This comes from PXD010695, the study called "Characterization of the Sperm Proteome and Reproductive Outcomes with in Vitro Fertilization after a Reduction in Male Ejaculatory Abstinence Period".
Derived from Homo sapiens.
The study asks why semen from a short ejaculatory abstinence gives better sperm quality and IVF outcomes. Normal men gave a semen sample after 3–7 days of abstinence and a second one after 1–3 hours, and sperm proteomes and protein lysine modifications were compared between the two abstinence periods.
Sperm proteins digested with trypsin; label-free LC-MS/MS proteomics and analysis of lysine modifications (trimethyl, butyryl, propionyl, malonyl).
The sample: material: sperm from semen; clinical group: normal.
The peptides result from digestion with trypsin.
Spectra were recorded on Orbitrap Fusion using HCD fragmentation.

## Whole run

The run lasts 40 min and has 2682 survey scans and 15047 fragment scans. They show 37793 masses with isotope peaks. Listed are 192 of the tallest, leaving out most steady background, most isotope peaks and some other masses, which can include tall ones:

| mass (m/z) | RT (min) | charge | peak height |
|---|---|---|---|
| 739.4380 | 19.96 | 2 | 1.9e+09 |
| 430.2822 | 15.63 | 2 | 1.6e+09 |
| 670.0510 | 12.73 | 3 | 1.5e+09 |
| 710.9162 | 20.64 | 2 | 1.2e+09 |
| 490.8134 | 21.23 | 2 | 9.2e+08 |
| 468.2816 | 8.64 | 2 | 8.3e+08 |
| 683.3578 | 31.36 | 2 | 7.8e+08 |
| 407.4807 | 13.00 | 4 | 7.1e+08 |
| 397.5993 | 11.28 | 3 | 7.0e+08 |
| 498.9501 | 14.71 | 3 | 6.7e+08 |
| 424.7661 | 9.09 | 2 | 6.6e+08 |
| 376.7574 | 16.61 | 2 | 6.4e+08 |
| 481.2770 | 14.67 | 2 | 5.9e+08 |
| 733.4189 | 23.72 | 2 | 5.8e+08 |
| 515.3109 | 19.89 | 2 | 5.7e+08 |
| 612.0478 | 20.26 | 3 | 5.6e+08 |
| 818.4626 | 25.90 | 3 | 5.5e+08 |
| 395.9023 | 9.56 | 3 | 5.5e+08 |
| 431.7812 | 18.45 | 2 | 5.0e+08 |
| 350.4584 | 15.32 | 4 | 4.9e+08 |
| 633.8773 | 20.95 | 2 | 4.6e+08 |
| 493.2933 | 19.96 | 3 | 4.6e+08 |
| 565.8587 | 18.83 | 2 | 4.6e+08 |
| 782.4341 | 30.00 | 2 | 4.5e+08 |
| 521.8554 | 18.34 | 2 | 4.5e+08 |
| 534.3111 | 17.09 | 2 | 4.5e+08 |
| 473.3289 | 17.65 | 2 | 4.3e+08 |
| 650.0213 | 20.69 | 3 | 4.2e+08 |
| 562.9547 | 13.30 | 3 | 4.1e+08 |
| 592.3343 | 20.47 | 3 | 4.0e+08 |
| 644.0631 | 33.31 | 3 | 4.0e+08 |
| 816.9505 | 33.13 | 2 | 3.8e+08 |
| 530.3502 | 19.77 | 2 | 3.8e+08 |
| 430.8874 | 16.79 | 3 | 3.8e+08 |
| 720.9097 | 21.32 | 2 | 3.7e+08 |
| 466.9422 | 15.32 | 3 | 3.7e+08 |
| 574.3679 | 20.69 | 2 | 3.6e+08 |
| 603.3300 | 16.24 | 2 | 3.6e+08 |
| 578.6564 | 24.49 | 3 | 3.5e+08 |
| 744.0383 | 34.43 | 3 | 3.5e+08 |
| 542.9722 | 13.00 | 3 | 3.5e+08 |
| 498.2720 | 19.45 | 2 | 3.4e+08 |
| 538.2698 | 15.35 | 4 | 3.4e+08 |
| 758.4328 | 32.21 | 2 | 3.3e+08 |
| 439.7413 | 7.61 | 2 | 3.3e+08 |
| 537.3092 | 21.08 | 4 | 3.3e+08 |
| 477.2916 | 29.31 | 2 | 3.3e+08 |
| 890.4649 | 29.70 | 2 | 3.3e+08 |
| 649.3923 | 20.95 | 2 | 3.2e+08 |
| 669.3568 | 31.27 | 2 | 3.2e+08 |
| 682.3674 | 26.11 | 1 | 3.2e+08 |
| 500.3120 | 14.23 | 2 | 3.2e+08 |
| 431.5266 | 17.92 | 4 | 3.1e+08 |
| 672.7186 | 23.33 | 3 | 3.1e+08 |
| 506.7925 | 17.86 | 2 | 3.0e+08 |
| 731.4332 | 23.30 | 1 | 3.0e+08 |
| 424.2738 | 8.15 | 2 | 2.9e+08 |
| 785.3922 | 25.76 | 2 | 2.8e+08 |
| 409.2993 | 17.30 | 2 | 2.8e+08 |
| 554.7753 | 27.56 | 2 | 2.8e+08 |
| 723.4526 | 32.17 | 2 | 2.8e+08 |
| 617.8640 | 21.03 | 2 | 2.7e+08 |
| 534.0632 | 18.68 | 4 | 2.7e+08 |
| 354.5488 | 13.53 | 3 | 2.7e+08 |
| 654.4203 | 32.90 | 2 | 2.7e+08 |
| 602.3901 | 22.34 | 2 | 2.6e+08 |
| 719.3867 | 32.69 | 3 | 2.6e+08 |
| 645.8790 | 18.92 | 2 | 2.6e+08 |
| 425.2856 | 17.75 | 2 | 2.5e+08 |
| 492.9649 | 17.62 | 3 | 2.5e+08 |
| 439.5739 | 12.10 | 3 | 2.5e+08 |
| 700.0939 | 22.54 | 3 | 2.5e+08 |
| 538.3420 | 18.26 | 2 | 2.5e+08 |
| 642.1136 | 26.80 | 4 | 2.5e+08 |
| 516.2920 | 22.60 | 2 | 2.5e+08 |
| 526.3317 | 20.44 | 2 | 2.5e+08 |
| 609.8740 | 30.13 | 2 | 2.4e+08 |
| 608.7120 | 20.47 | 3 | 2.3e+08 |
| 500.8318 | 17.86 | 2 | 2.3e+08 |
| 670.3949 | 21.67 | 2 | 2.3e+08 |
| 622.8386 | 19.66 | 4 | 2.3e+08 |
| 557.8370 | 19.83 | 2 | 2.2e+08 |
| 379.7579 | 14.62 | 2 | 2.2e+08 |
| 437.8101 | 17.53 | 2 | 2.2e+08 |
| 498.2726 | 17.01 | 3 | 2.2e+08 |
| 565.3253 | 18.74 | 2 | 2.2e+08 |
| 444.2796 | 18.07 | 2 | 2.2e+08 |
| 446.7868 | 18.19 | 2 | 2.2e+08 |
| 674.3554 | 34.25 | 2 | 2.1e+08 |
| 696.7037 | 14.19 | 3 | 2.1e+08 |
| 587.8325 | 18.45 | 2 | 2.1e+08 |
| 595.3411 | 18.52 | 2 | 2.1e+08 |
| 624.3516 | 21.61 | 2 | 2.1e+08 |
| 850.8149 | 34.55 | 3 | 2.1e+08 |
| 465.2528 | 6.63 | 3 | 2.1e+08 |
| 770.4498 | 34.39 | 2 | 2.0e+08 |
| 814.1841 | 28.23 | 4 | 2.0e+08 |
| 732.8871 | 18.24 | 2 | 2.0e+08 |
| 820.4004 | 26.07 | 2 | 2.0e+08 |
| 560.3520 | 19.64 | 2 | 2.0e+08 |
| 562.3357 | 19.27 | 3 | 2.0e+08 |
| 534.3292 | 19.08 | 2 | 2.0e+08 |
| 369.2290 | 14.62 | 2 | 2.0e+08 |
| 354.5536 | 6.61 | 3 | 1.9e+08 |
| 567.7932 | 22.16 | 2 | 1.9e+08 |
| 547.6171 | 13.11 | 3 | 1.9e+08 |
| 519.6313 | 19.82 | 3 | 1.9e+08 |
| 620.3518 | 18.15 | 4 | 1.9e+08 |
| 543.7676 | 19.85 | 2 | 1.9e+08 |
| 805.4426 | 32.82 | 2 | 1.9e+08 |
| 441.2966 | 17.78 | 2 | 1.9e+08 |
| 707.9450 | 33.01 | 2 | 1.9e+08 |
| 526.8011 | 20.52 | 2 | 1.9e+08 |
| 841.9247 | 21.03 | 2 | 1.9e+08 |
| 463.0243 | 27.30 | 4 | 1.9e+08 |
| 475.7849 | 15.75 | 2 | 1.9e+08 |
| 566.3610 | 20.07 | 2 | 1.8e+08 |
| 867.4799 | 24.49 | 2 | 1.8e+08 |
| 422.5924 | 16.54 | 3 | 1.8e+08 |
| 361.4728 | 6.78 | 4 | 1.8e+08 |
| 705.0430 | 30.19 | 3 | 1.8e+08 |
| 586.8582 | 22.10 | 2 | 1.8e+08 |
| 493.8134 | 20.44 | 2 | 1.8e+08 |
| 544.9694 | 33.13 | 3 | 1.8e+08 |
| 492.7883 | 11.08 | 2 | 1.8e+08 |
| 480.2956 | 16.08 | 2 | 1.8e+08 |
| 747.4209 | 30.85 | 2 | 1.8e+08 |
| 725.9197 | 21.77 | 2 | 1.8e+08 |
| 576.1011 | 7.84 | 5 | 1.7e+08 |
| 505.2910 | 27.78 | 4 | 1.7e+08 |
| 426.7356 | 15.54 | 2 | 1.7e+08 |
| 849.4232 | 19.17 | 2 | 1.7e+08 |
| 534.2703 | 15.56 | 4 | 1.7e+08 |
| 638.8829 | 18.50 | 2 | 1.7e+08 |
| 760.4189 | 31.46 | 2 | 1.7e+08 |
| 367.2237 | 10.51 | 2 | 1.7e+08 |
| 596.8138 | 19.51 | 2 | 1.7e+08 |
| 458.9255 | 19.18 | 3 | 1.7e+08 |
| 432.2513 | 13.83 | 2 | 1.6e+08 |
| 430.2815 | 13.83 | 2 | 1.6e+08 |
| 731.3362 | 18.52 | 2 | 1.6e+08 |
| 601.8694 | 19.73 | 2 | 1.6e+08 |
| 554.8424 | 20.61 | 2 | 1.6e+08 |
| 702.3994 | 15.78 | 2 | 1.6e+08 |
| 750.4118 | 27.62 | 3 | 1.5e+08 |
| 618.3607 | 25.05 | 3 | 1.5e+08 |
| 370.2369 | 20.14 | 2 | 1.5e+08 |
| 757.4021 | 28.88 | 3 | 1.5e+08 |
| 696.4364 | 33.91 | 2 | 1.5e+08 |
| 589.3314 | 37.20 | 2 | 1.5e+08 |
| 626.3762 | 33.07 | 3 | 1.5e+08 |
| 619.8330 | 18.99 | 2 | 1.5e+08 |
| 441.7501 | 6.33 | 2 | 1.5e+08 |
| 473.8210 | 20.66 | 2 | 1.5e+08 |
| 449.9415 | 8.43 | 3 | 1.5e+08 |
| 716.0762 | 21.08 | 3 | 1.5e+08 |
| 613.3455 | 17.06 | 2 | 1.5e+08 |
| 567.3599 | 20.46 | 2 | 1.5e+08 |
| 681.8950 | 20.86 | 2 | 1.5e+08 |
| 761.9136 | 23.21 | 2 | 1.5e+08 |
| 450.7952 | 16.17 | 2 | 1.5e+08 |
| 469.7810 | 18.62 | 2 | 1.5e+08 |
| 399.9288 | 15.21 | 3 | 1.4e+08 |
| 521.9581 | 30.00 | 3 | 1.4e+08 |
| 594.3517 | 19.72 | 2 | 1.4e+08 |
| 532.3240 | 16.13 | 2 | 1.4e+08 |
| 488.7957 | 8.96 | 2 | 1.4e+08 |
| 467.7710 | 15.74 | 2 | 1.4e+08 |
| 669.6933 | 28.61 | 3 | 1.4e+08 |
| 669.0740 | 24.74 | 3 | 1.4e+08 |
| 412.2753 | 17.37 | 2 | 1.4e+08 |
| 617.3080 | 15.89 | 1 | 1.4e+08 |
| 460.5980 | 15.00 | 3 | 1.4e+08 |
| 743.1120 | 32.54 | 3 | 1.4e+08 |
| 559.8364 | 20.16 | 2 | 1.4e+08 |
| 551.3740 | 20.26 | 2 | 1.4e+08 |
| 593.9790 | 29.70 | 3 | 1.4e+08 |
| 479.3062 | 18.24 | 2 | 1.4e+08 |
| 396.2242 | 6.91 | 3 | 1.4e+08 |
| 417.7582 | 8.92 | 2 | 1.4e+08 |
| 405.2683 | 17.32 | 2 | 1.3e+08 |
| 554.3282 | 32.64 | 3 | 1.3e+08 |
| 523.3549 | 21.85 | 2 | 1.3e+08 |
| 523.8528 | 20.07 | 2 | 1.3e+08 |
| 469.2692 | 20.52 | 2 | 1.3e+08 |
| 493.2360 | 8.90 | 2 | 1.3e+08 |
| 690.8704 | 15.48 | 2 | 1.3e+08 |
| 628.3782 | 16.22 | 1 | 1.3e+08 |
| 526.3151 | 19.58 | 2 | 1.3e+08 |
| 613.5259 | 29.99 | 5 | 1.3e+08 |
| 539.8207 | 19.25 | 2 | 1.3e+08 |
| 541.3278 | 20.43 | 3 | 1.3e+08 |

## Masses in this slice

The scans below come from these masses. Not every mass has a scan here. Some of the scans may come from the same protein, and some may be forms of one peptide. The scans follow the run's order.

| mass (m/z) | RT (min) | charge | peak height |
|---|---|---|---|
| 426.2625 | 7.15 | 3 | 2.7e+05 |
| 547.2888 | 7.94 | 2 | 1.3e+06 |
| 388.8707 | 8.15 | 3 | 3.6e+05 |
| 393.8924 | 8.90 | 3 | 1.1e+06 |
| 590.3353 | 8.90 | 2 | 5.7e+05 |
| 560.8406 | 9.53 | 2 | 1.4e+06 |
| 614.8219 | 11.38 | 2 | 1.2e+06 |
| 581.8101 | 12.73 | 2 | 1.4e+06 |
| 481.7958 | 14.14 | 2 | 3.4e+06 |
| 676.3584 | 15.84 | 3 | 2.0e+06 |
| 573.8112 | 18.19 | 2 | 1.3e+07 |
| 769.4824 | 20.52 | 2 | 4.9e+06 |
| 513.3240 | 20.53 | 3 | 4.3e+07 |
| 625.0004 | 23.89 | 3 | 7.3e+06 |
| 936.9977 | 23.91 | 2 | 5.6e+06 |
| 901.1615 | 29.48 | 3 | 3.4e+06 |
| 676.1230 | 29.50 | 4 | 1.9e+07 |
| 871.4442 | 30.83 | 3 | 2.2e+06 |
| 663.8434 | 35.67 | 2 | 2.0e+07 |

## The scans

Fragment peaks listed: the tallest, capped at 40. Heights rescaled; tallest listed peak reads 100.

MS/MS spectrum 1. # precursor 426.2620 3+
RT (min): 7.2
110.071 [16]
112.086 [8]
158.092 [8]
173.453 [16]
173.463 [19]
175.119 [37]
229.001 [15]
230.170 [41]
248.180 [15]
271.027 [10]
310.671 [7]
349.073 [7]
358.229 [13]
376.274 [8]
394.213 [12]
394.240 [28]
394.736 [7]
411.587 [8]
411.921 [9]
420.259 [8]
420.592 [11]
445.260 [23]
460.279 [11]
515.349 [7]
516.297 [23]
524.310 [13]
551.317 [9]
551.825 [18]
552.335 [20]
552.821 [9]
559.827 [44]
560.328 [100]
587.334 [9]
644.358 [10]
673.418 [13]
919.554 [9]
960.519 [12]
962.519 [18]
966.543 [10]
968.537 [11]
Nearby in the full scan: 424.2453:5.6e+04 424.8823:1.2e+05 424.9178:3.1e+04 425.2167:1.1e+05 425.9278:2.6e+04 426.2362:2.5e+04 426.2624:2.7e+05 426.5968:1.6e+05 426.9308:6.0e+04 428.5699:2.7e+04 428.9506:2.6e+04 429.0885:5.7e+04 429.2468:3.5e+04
Putative peptide: (tmt)-QSAAGTK(tmt)R (prob. 0.99)
Fragment matches: 112.086 is imm. R-NH3, 158.092 is y1-NH3, 175.119 is y1, 230.170 is tag ion, 358.229 is b1, 420.259 is p-H2O(3+), 420.592 is p-NH3(3+), 445.260 is b2, 460.279 is y7(2+), 515.349 is y2-NH3, 516.297 is b3, 587.334 is b4, 644.358 is b5, 673.418 is y4-NH3, 919.554 is y7

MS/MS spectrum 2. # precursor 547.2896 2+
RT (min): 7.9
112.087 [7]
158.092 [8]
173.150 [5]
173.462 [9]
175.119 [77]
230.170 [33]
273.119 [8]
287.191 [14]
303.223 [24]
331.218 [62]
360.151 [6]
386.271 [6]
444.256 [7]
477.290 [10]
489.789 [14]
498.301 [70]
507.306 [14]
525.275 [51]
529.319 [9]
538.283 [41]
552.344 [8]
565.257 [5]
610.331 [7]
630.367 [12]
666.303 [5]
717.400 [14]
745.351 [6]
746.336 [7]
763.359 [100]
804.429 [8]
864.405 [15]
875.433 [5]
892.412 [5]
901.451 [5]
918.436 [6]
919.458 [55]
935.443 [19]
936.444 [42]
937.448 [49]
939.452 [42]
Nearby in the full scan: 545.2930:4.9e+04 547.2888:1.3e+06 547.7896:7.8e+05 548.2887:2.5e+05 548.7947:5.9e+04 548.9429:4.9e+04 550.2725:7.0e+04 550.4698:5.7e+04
Putative peptide: (tmt)-TPTTSSDR (prob. 0.99)
Fragment matches: 112.087 is imm. R-NH3, 158.092 is y1-NH3, 175.119 is y1, 230.170 is tag ion, 273.119 is y2-NH3, 303.223 is a1, 331.218 is b1, 360.151 is y3-NH3, 529.319 is b3, 538.283 is p-H2O(2+), 565.257 is y5, 630.367 is b4, 666.303 is y6, 717.400 is b5, 745.351 is y7-H2O, 746.336 is y7-NH3, 763.359 is y7, 804.429 is b6, 901.451 is b7-H2O, 919.458 is b7

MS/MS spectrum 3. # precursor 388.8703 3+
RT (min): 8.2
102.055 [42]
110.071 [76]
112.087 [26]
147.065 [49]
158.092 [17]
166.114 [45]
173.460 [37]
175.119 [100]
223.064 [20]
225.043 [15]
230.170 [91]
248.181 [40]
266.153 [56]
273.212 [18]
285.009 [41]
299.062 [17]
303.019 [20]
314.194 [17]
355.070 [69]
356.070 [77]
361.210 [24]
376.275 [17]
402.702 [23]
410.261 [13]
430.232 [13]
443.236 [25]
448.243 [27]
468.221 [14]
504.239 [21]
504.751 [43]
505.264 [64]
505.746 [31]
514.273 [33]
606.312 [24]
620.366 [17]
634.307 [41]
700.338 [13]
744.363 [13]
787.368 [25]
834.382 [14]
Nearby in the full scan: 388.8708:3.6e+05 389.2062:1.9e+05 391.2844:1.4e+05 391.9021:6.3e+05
Putative peptide: (tmt)-MSGEAERR (prob. 0.99)
Fragment matches: 102.055 is imm. E, 112.087 is imm. R-NH3, 158.092 is y1-NH3, 166.114 is y2(2+), 175.119 is y1, 230.170 is tag ion, 266.153 is y4(2+), 314.194 is y2-NH3, 361.210 is b1, 402.702 is y7(2+), 430.232 is b2-H2O, 443.236 is y3-NH3, 448.243 is b2, 505.264 is b3, 514.273 is y4-NH3, 606.312 is a4, 634.307 is b4, 700.338 is y6-NH3, 787.368 is y7-NH3, 834.382 is b6

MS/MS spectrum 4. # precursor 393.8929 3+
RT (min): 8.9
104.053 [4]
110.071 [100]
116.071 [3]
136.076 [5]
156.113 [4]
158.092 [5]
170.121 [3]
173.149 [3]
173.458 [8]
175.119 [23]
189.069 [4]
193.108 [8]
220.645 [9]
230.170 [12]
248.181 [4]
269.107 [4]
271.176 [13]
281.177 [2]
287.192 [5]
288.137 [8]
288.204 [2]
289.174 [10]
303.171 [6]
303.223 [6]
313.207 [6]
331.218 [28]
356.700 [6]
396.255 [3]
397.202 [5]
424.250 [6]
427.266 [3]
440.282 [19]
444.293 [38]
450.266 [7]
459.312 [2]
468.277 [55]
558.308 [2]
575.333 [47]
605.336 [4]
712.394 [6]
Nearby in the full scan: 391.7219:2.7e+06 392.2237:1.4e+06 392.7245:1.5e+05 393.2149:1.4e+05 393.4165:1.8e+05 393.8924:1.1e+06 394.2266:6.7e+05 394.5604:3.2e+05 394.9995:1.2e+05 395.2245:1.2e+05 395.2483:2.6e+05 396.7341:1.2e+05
Putative peptide: (tmt)-THHMGVIR (prob. 0.99)
Fragment matches: 104.053 is imm. M, 110.071 is imm. H, 158.092 is y1-NH3, 175.119 is y1, 189.069 is internal MG, 230.170 is tag ion, 269.107 is internal HM, 271.176 is y2-NH3, 288.137 is internal MGV, 288.204 is y2, 303.171 is b3(2+), 303.223 is a1, 331.218 is b1, 356.700 is y6(2+), 397.202 is b5(2+), 427.266 is y4-NH3, 440.282 is a2, 444.293 is y4, 450.266 is b2-H2O, 468.277 is b2, 558.308 is y5-NH3, 575.333 is y5, 605.336 is b3, 712.394 is y6

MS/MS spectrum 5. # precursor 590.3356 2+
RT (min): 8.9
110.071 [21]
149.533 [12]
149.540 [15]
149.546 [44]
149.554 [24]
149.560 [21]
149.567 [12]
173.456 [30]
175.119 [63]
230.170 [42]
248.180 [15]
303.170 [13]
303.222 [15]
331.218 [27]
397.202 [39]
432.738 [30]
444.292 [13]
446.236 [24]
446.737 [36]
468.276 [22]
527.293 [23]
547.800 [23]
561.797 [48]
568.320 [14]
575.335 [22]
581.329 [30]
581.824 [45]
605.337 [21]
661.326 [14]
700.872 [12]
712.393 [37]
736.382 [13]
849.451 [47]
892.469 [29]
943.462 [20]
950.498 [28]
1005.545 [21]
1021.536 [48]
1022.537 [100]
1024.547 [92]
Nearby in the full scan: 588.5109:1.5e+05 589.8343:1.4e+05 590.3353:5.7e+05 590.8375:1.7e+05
Same neutral mass as scan 4, at another charge and at about the same time. The peaks in common include that scan's b1, b2, b3, b5(2+), y1, y4, y5 and y6.
Putative peptide: (tmt)-THHMGVIR (prob. 0.99)
Fragment matches: 110.071 is imm. H, 175.119 is y1, 230.170 is tag ion, 303.222 is a1, 331.218 is b1, 397.202 is b5(2+), 444.292 is y4, 446.737 is b6(2+), 468.276 is b2, 575.335 is y5, 581.329 is p-H2O(2+), 581.824 is p-NH3(2+), 605.337 is b3, 712.393 is y6, 736.382 is b4, 849.451 is y7, 892.469 is b6, 1005.545 is b7

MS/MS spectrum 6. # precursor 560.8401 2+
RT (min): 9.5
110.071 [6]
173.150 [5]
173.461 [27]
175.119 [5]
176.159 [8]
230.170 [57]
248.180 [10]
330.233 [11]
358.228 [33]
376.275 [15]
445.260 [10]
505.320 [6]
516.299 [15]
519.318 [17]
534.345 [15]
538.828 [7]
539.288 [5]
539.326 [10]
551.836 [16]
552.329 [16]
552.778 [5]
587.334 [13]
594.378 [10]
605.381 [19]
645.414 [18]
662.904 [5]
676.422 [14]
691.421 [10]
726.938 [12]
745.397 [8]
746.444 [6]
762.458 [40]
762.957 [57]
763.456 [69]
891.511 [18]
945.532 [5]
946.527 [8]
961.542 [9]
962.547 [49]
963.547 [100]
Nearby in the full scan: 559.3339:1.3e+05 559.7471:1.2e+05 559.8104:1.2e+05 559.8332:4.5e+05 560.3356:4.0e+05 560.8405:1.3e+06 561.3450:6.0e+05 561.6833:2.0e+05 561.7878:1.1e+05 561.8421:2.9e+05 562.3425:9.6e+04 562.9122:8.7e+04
Compared with scan 1, the neutral mass is about 156.10 Da lighter. Shared peaks include that scan's b1, b2, b3 and b4. Moved by the same mass: scan 1's y7 to 763.456 (y6 here).
Putative peptide: (tmt)-QSAAGTK(tmt) (prob. 0.99)
Fragment matches: 230.170 is tag ion, 330.233 is a1, 358.228 is b1, 376.275 is y1, 445.260 is b2, 516.299 is b3, 534.345 is y3, 551.836 is p-H2O(2+), 552.329 is p-NH3(2+), 587.334 is b4, 605.381 is y4, 676.422 is y5, 745.397 is b6, 763.456 is y6

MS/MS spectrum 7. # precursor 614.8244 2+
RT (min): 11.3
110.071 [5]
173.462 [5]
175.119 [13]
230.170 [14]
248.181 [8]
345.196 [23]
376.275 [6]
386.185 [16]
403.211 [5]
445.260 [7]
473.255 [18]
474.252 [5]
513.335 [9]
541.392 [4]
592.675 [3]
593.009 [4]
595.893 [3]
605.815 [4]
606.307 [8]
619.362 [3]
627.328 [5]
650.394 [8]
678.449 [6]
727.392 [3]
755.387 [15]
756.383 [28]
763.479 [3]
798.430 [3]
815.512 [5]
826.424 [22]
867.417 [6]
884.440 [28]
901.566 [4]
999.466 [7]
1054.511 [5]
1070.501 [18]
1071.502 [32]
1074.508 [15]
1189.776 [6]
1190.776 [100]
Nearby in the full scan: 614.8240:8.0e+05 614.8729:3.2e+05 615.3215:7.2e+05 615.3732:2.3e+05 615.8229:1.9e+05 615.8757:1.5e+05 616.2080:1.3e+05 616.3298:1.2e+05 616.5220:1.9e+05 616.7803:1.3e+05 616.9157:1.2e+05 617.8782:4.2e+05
Putative peptide: (tmt)-DQPGQAPMR (prob. 0.90)
Fragment matches: 175.119 is y1, 230.170 is tag ion, 345.196 is b1, 386.185 is y3-NH3, 403.211 is y3, 445.260 is a2, 473.255 is b2, 474.252 is y4, 605.815 is p-H2O(2+), 606.307 is p-NH3(2+), 627.328 is b4, 727.392 is a5, 755.387 is b5, 756.383 is y7, 798.430 is a6, 826.424 is b6, 867.417 is y8-NH3, 884.440 is y8, 1054.511 is b8

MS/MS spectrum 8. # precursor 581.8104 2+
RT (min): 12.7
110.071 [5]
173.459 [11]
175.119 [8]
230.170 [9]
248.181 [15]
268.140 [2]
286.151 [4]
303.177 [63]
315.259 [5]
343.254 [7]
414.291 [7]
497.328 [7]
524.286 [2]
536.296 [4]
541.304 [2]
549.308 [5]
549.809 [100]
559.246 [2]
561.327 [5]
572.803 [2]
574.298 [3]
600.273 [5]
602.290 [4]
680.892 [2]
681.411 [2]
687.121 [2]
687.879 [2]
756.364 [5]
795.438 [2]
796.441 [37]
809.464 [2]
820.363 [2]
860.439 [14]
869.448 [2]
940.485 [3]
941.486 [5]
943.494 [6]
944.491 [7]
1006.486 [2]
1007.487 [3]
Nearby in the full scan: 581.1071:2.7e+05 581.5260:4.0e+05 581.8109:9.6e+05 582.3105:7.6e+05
Putative peptide: (tmt)-LAM(ox)PSDQR (prob. 0.99)
Fragment matches: 175.119 is y1, 230.170 is tag ion, 286.151 is y2-NH3, 303.177 is y2, 315.259 is a1, 343.254 is b1, 414.291 is b2, 497.328 is b3-CH4SO, 549.809 is p-CH4SO(2+), 561.327 is b3, 572.803 is p-H2O(2+), 602.290 is y5, 681.411 is b5-CH4SO, 756.364 is y7-CH4SO, 796.441 is b6-CH4SO, 820.363 is y7, 860.439 is b6

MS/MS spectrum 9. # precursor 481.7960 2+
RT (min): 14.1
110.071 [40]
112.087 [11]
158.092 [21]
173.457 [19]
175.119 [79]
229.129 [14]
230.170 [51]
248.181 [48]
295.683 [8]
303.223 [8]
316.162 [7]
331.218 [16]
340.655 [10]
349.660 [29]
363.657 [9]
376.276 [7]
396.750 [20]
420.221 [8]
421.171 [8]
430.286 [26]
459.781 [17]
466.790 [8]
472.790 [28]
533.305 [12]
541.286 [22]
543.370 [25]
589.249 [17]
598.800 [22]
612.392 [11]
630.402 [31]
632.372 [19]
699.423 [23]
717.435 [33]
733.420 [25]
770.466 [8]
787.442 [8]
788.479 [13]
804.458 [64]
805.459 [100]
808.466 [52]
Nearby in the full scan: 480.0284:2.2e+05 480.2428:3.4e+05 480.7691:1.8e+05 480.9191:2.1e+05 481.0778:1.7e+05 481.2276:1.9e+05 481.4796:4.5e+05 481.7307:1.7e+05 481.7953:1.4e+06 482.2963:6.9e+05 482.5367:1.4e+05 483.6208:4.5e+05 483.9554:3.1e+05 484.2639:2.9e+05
Putative peptide: (tmt)-TVLSSAR (prob. 0.99)
Fragment matches: 112.087 is imm. R-NH3, 158.092 is y1-NH3, 175.119 is y1, 229.129 is y2-NH3, 230.170 is tag ion, 303.223 is a1, 316.162 is y3-NH3, 331.218 is b1, 420.221 is y4, 430.286 is b2, 472.790 is p-H2O(2+), 533.305 is y5, 543.370 is b3, 612.392 is b4-H2O, 630.402 is b4, 632.372 is y6, 699.423 is b5-H2O, 717.435 is b5, 770.466 is b6-H2O, 788.479 is b6

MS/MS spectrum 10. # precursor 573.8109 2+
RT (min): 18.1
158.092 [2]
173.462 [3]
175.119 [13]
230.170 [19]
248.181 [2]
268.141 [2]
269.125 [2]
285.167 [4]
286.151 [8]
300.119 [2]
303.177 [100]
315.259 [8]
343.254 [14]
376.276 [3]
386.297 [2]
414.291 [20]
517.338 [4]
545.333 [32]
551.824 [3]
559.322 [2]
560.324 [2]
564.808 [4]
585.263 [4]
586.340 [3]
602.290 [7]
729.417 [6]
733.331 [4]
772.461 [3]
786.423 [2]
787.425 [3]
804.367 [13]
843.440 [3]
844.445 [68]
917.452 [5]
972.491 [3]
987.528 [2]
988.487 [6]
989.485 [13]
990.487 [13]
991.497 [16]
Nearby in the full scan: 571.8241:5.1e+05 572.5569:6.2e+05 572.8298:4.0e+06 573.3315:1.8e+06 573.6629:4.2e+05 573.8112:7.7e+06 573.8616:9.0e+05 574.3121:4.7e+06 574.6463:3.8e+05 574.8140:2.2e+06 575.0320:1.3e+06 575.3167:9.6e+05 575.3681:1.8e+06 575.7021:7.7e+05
Relative to scan 8, this peptide measures about 16.00 Da lighter. Recurring here: that scan's b1, b2, y1, y2 and y5. Shifted by that mass: that scan's b3 to 545.333, b6 to 844.445, y7 to 804.367.
Putative peptide: (tmt)-LAMPSDQR (prob. 0.99)
Fragment matches: 158.092 is y1-NH3, 175.119 is y1, 230.170 is tag ion, 285.167 is y2-H2O, 286.151 is y2-NH3, 300.119 is internal PSD, 303.177 is y2, 315.259 is a1, 343.254 is b1, 386.297 is a2, 414.291 is b2, 517.338 is a3, 545.333 is b3, 564.808 is p-H2O(2+), 585.263 is y5-NH3, 602.290 is y5, 729.417 is b5, 733.331 is y6, 804.367 is y7, 844.445 is b6

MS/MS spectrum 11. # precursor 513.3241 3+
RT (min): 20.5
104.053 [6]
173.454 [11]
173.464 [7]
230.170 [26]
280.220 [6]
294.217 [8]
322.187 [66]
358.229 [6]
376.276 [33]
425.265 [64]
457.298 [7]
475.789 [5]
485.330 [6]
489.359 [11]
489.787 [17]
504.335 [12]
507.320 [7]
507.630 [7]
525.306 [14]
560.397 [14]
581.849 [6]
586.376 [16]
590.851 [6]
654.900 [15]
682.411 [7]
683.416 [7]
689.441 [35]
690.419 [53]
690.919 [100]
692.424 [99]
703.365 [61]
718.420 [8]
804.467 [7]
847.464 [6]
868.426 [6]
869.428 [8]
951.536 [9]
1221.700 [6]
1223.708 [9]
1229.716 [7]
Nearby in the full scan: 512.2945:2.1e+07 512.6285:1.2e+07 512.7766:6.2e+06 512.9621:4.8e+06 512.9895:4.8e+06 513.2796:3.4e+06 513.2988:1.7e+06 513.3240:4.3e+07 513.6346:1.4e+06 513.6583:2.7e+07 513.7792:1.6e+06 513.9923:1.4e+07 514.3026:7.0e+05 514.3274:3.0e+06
Putative peptide: (tmt)-K(tmt)FDEALK(tmt) (prob. 0.99)
Fragment matches: 230.170 is tag ion, 294.217 is b1(2+), 376.276 is y1, 425.265 is b3(2+), 489.359 is y2, 489.787 is b4(2+), 507.320 is p-H2O(3+), 525.306 is b5(2+), 560.397 is y3, 581.849 is b6(2+), 689.441 is y4, 804.467 is y5, 951.536 is y6

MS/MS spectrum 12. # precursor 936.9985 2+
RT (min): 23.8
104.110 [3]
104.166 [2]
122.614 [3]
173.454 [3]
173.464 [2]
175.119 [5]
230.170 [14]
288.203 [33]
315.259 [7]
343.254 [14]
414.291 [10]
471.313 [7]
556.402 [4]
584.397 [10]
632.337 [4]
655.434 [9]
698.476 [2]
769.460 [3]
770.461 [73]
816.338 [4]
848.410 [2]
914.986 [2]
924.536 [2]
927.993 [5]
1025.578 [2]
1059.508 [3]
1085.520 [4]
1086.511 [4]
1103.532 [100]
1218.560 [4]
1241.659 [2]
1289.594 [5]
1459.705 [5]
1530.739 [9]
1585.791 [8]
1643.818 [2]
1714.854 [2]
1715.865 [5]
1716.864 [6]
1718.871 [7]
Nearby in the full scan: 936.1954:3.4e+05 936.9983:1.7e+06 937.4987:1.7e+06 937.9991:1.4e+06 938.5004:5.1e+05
Putative peptide: (tmt)-LAGLADPGTSEQTDLR (prob. 0.99)
Fragment matches: 175.119 is y1, 230.170 is tag ion, 288.203 is y2, 315.259 is a1, 343.254 is b1, 414.291 is b2, 471.313 is b3, 556.402 is a4, 584.397 is b4, 632.337 is y5, 655.434 is b5, 770.461 is b6, 848.410 is y7, 924.536 is b8, 927.993 is p-H2O(2+), 1025.578 is b9, 1085.520 is y10-H2O, 1086.511 is y10-NH3, 1103.532 is y10, 1218.560 is y11, 1241.659 is b11, 1289.594 is y12, 1459.705 is y14, 1530.739 is y15, 1585.791 is b14

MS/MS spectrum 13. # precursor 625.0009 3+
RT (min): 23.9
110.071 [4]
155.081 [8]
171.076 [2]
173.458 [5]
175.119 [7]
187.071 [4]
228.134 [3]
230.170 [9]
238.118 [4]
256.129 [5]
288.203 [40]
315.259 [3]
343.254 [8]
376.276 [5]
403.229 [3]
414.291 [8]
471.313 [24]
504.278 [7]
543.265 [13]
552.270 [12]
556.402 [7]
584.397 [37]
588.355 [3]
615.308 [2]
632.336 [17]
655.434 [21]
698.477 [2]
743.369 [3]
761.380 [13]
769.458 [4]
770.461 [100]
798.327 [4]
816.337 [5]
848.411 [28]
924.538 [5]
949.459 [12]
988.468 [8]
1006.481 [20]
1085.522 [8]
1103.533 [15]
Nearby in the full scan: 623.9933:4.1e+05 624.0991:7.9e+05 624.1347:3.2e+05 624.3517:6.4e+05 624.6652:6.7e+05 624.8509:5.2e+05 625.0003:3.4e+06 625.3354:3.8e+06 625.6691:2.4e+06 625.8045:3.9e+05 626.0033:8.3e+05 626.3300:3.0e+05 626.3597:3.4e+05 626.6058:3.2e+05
The same neutral mass as scan 12, in a different charge state and at about the same time. The peaks in common include that scan's b5, b6, b8, y1, y2, y5, y7 and y10.
Putative peptide: (tmt)-LAGLADPGTSEQTDLR (prob. 0.99)
Fragment matches: 155.081 is internal PG, 175.119 is y1, 187.071 is internal AD, 230.170 is tag ion, 238.118 is internal PGT-H2O, 256.129 is internal PGT, 288.203 is y2, 315.259 is a1, 343.254 is b1, 403.229 is y3, 414.291 is b2, 471.313 is b3, 504.278 is y4, 543.265 is y10-H2O(2+), 552.270 is y10(2+), 556.402 is a4, 584.397 is b4, 615.308 is y5-NH3, 632.336 is y5, 655.434 is b5, 743.369 is y6-H2O, 761.380 is y6, 770.461 is b6, 848.411 is y7, 924.538 is b8, 949.459 is y8, 988.468 is y9-H2O, 1006.481 is y9, 1085.522 is y10-H2O, 1103.533 is y10

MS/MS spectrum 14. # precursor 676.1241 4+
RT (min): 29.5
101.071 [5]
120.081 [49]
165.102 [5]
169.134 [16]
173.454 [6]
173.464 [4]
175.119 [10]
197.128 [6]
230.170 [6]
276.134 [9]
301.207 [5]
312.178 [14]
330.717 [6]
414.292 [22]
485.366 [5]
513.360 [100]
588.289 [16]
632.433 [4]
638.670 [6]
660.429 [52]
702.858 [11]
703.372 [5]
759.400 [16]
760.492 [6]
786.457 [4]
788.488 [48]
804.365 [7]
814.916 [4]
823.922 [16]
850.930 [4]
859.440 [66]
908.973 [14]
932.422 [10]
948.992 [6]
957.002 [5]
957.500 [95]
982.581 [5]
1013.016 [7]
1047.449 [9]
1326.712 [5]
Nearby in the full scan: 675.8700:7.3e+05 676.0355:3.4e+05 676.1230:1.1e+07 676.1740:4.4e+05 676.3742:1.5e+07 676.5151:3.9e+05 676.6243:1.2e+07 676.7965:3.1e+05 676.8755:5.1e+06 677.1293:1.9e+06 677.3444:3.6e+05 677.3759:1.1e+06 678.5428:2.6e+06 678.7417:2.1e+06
Putative peptide: (tmt)-ALVFQPVAELK(tmt)DQTDFEHR (prob. 0.99)
Fragment matches: 101.071 is imm. Q, 120.081 is imm. F, 169.134 is internal PV-CO, 175.119 is y1, 197.128 is internal PV, 230.170 is tag ion, 276.134 is internal FQ, 301.207 is b1, 312.178 is y2, 414.292 is b2, 485.366 is a3, 513.360 is b3, 588.289 is y4, 632.433 is a4, 638.670 is y14(3+), 660.429 is b4, 702.858 is y9(2+), 759.400 is y10(2+), 760.492 is a5, 788.488 is b5, 804.365 is y6, 814.916 is y11-H2O(2+), 823.922 is y11(2+), 850.930 is y12-NH3(2+), 859.440 is y12(2+), 908.973 is y13(2+), 932.422 is y7, 948.992 is y14-NH3(2+), 957.500 is y14(2+), 1013.016 is y15-NH3(2+), 1047.449 is y8

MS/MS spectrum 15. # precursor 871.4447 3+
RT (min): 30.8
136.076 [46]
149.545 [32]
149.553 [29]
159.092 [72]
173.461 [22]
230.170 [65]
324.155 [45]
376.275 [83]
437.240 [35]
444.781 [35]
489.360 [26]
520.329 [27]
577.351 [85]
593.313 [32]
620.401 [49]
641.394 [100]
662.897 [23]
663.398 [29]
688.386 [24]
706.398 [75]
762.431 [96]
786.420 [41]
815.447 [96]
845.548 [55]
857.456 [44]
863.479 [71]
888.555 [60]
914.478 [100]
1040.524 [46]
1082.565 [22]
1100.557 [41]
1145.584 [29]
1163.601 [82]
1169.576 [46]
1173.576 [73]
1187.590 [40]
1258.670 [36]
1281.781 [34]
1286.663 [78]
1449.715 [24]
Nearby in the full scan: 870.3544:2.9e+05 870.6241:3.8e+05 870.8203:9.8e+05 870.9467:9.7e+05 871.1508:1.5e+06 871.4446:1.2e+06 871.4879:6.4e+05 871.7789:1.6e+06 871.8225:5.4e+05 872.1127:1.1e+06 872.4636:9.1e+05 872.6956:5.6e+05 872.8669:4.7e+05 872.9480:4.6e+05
Putative peptide: (tmt)-GQIEEAGWSYVGGWTGQGGSK(tmt) (prob. 0.99)
Fragment matches: 136.076 is imm. Y, 159.092 is imm. W, 230.170 is tag ion, 376.275 is y1, 520.329 is y3, 577.351 is y4, 688.386 is y5-NH3, 762.431 is y6, 786.420 is b5, 857.456 is b6, 863.479 is y7, 914.478 is b7, 1100.557 is b8, 1145.584 is y10-H2O, 1163.601 is y10, 1169.576 is b9-H2O, 1187.590 is b9, 1449.715 is b11

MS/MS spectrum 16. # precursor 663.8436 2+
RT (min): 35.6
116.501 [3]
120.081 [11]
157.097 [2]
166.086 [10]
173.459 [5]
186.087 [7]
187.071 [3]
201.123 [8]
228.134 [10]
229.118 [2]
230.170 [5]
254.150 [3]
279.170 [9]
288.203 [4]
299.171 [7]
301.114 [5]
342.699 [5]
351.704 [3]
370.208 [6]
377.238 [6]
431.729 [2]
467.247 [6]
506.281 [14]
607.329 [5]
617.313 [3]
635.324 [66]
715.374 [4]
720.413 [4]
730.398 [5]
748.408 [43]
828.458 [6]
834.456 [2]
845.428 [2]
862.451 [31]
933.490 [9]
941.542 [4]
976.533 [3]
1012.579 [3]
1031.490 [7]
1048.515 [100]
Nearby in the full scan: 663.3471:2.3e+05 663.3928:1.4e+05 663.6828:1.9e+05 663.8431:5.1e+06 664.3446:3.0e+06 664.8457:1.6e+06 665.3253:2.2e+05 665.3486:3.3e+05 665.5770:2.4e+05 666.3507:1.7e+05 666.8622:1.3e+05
Putative peptide: unassigned

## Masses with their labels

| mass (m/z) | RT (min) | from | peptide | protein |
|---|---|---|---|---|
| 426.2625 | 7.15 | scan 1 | (tmt)-QSAAGTK(tmt)R | PFKM |
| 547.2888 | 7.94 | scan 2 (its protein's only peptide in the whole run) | (tmt)-TPTTSSDR | TMEM31 (rests on one peptide) |
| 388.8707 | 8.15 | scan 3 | (tmt)-MSGEAERR | TEX55 |
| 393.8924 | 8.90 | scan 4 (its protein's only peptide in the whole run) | (tmt)-THHMGVIR | IBA57 (rests on one peptide) |
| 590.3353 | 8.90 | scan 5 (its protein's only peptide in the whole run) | (tmt)-THHMGVIR | IBA57 (rests on one peptide) |
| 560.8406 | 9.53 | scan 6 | (tmt)-QSAAGTK(tmt) | PFKM |
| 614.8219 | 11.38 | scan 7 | (tmt)-DQPGQAPMR | RALGAPA1 |
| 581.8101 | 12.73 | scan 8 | (tmt)-LAM(ox)PSDQR | TEX55 |
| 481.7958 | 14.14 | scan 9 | (tmt)-TVLSSAR | RALGAPA1 |
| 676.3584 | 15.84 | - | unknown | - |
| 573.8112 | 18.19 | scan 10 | (tmt)-LAMPSDQR | TEX55 |
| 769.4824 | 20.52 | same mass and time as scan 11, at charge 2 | (tmt)-K(tmt)FDEALK(tmt) | PFKM |
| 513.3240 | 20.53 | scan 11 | (tmt)-K(tmt)FDEALK(tmt) | PFKM |
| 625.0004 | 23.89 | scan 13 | (tmt)-LAGLADPGTSEQTDLR | TEX55 |
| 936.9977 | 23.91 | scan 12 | (tmt)-LAGLADPGTSEQTDLR | TEX55 |
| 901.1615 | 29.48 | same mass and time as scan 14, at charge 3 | (tmt)-ALVFQPVAELK(tmt)DQTDFEHR | PFKM |
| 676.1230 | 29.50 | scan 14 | (tmt)-ALVFQPVAELK(tmt)DQTDFEHR | PFKM |
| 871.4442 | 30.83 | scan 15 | (tmt)-GQIEEAGWSYVGGWTGQGGSK(tmt) | PFKM |
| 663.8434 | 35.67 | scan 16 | unknown | - |

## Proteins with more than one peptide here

- Scans 1, 6, 11, 14 and 15: 5 peptides of ATP-dependent 6-phosphofructokinase, muscle type (PFKM, P08237). These scans cover residues 366-372, 446-466, 558-565 and 717-735 of its 780 residues.
- Scans 3, 8, 10, 12 and 13: 3 peptides of Testis-specific expressed protein 55 (TEX55, Q96M34). These scans cover residues 166-173, 198-205 and 278-293 of its 536 residues.
- Scans 7 and 9: 2 peptides of Ral GTPase-activating protein subunit alpha-1 (RALGAPA1, Q6GYQ0). These scans cover residues 723-731 and 1276-1282 of its 2036 residues.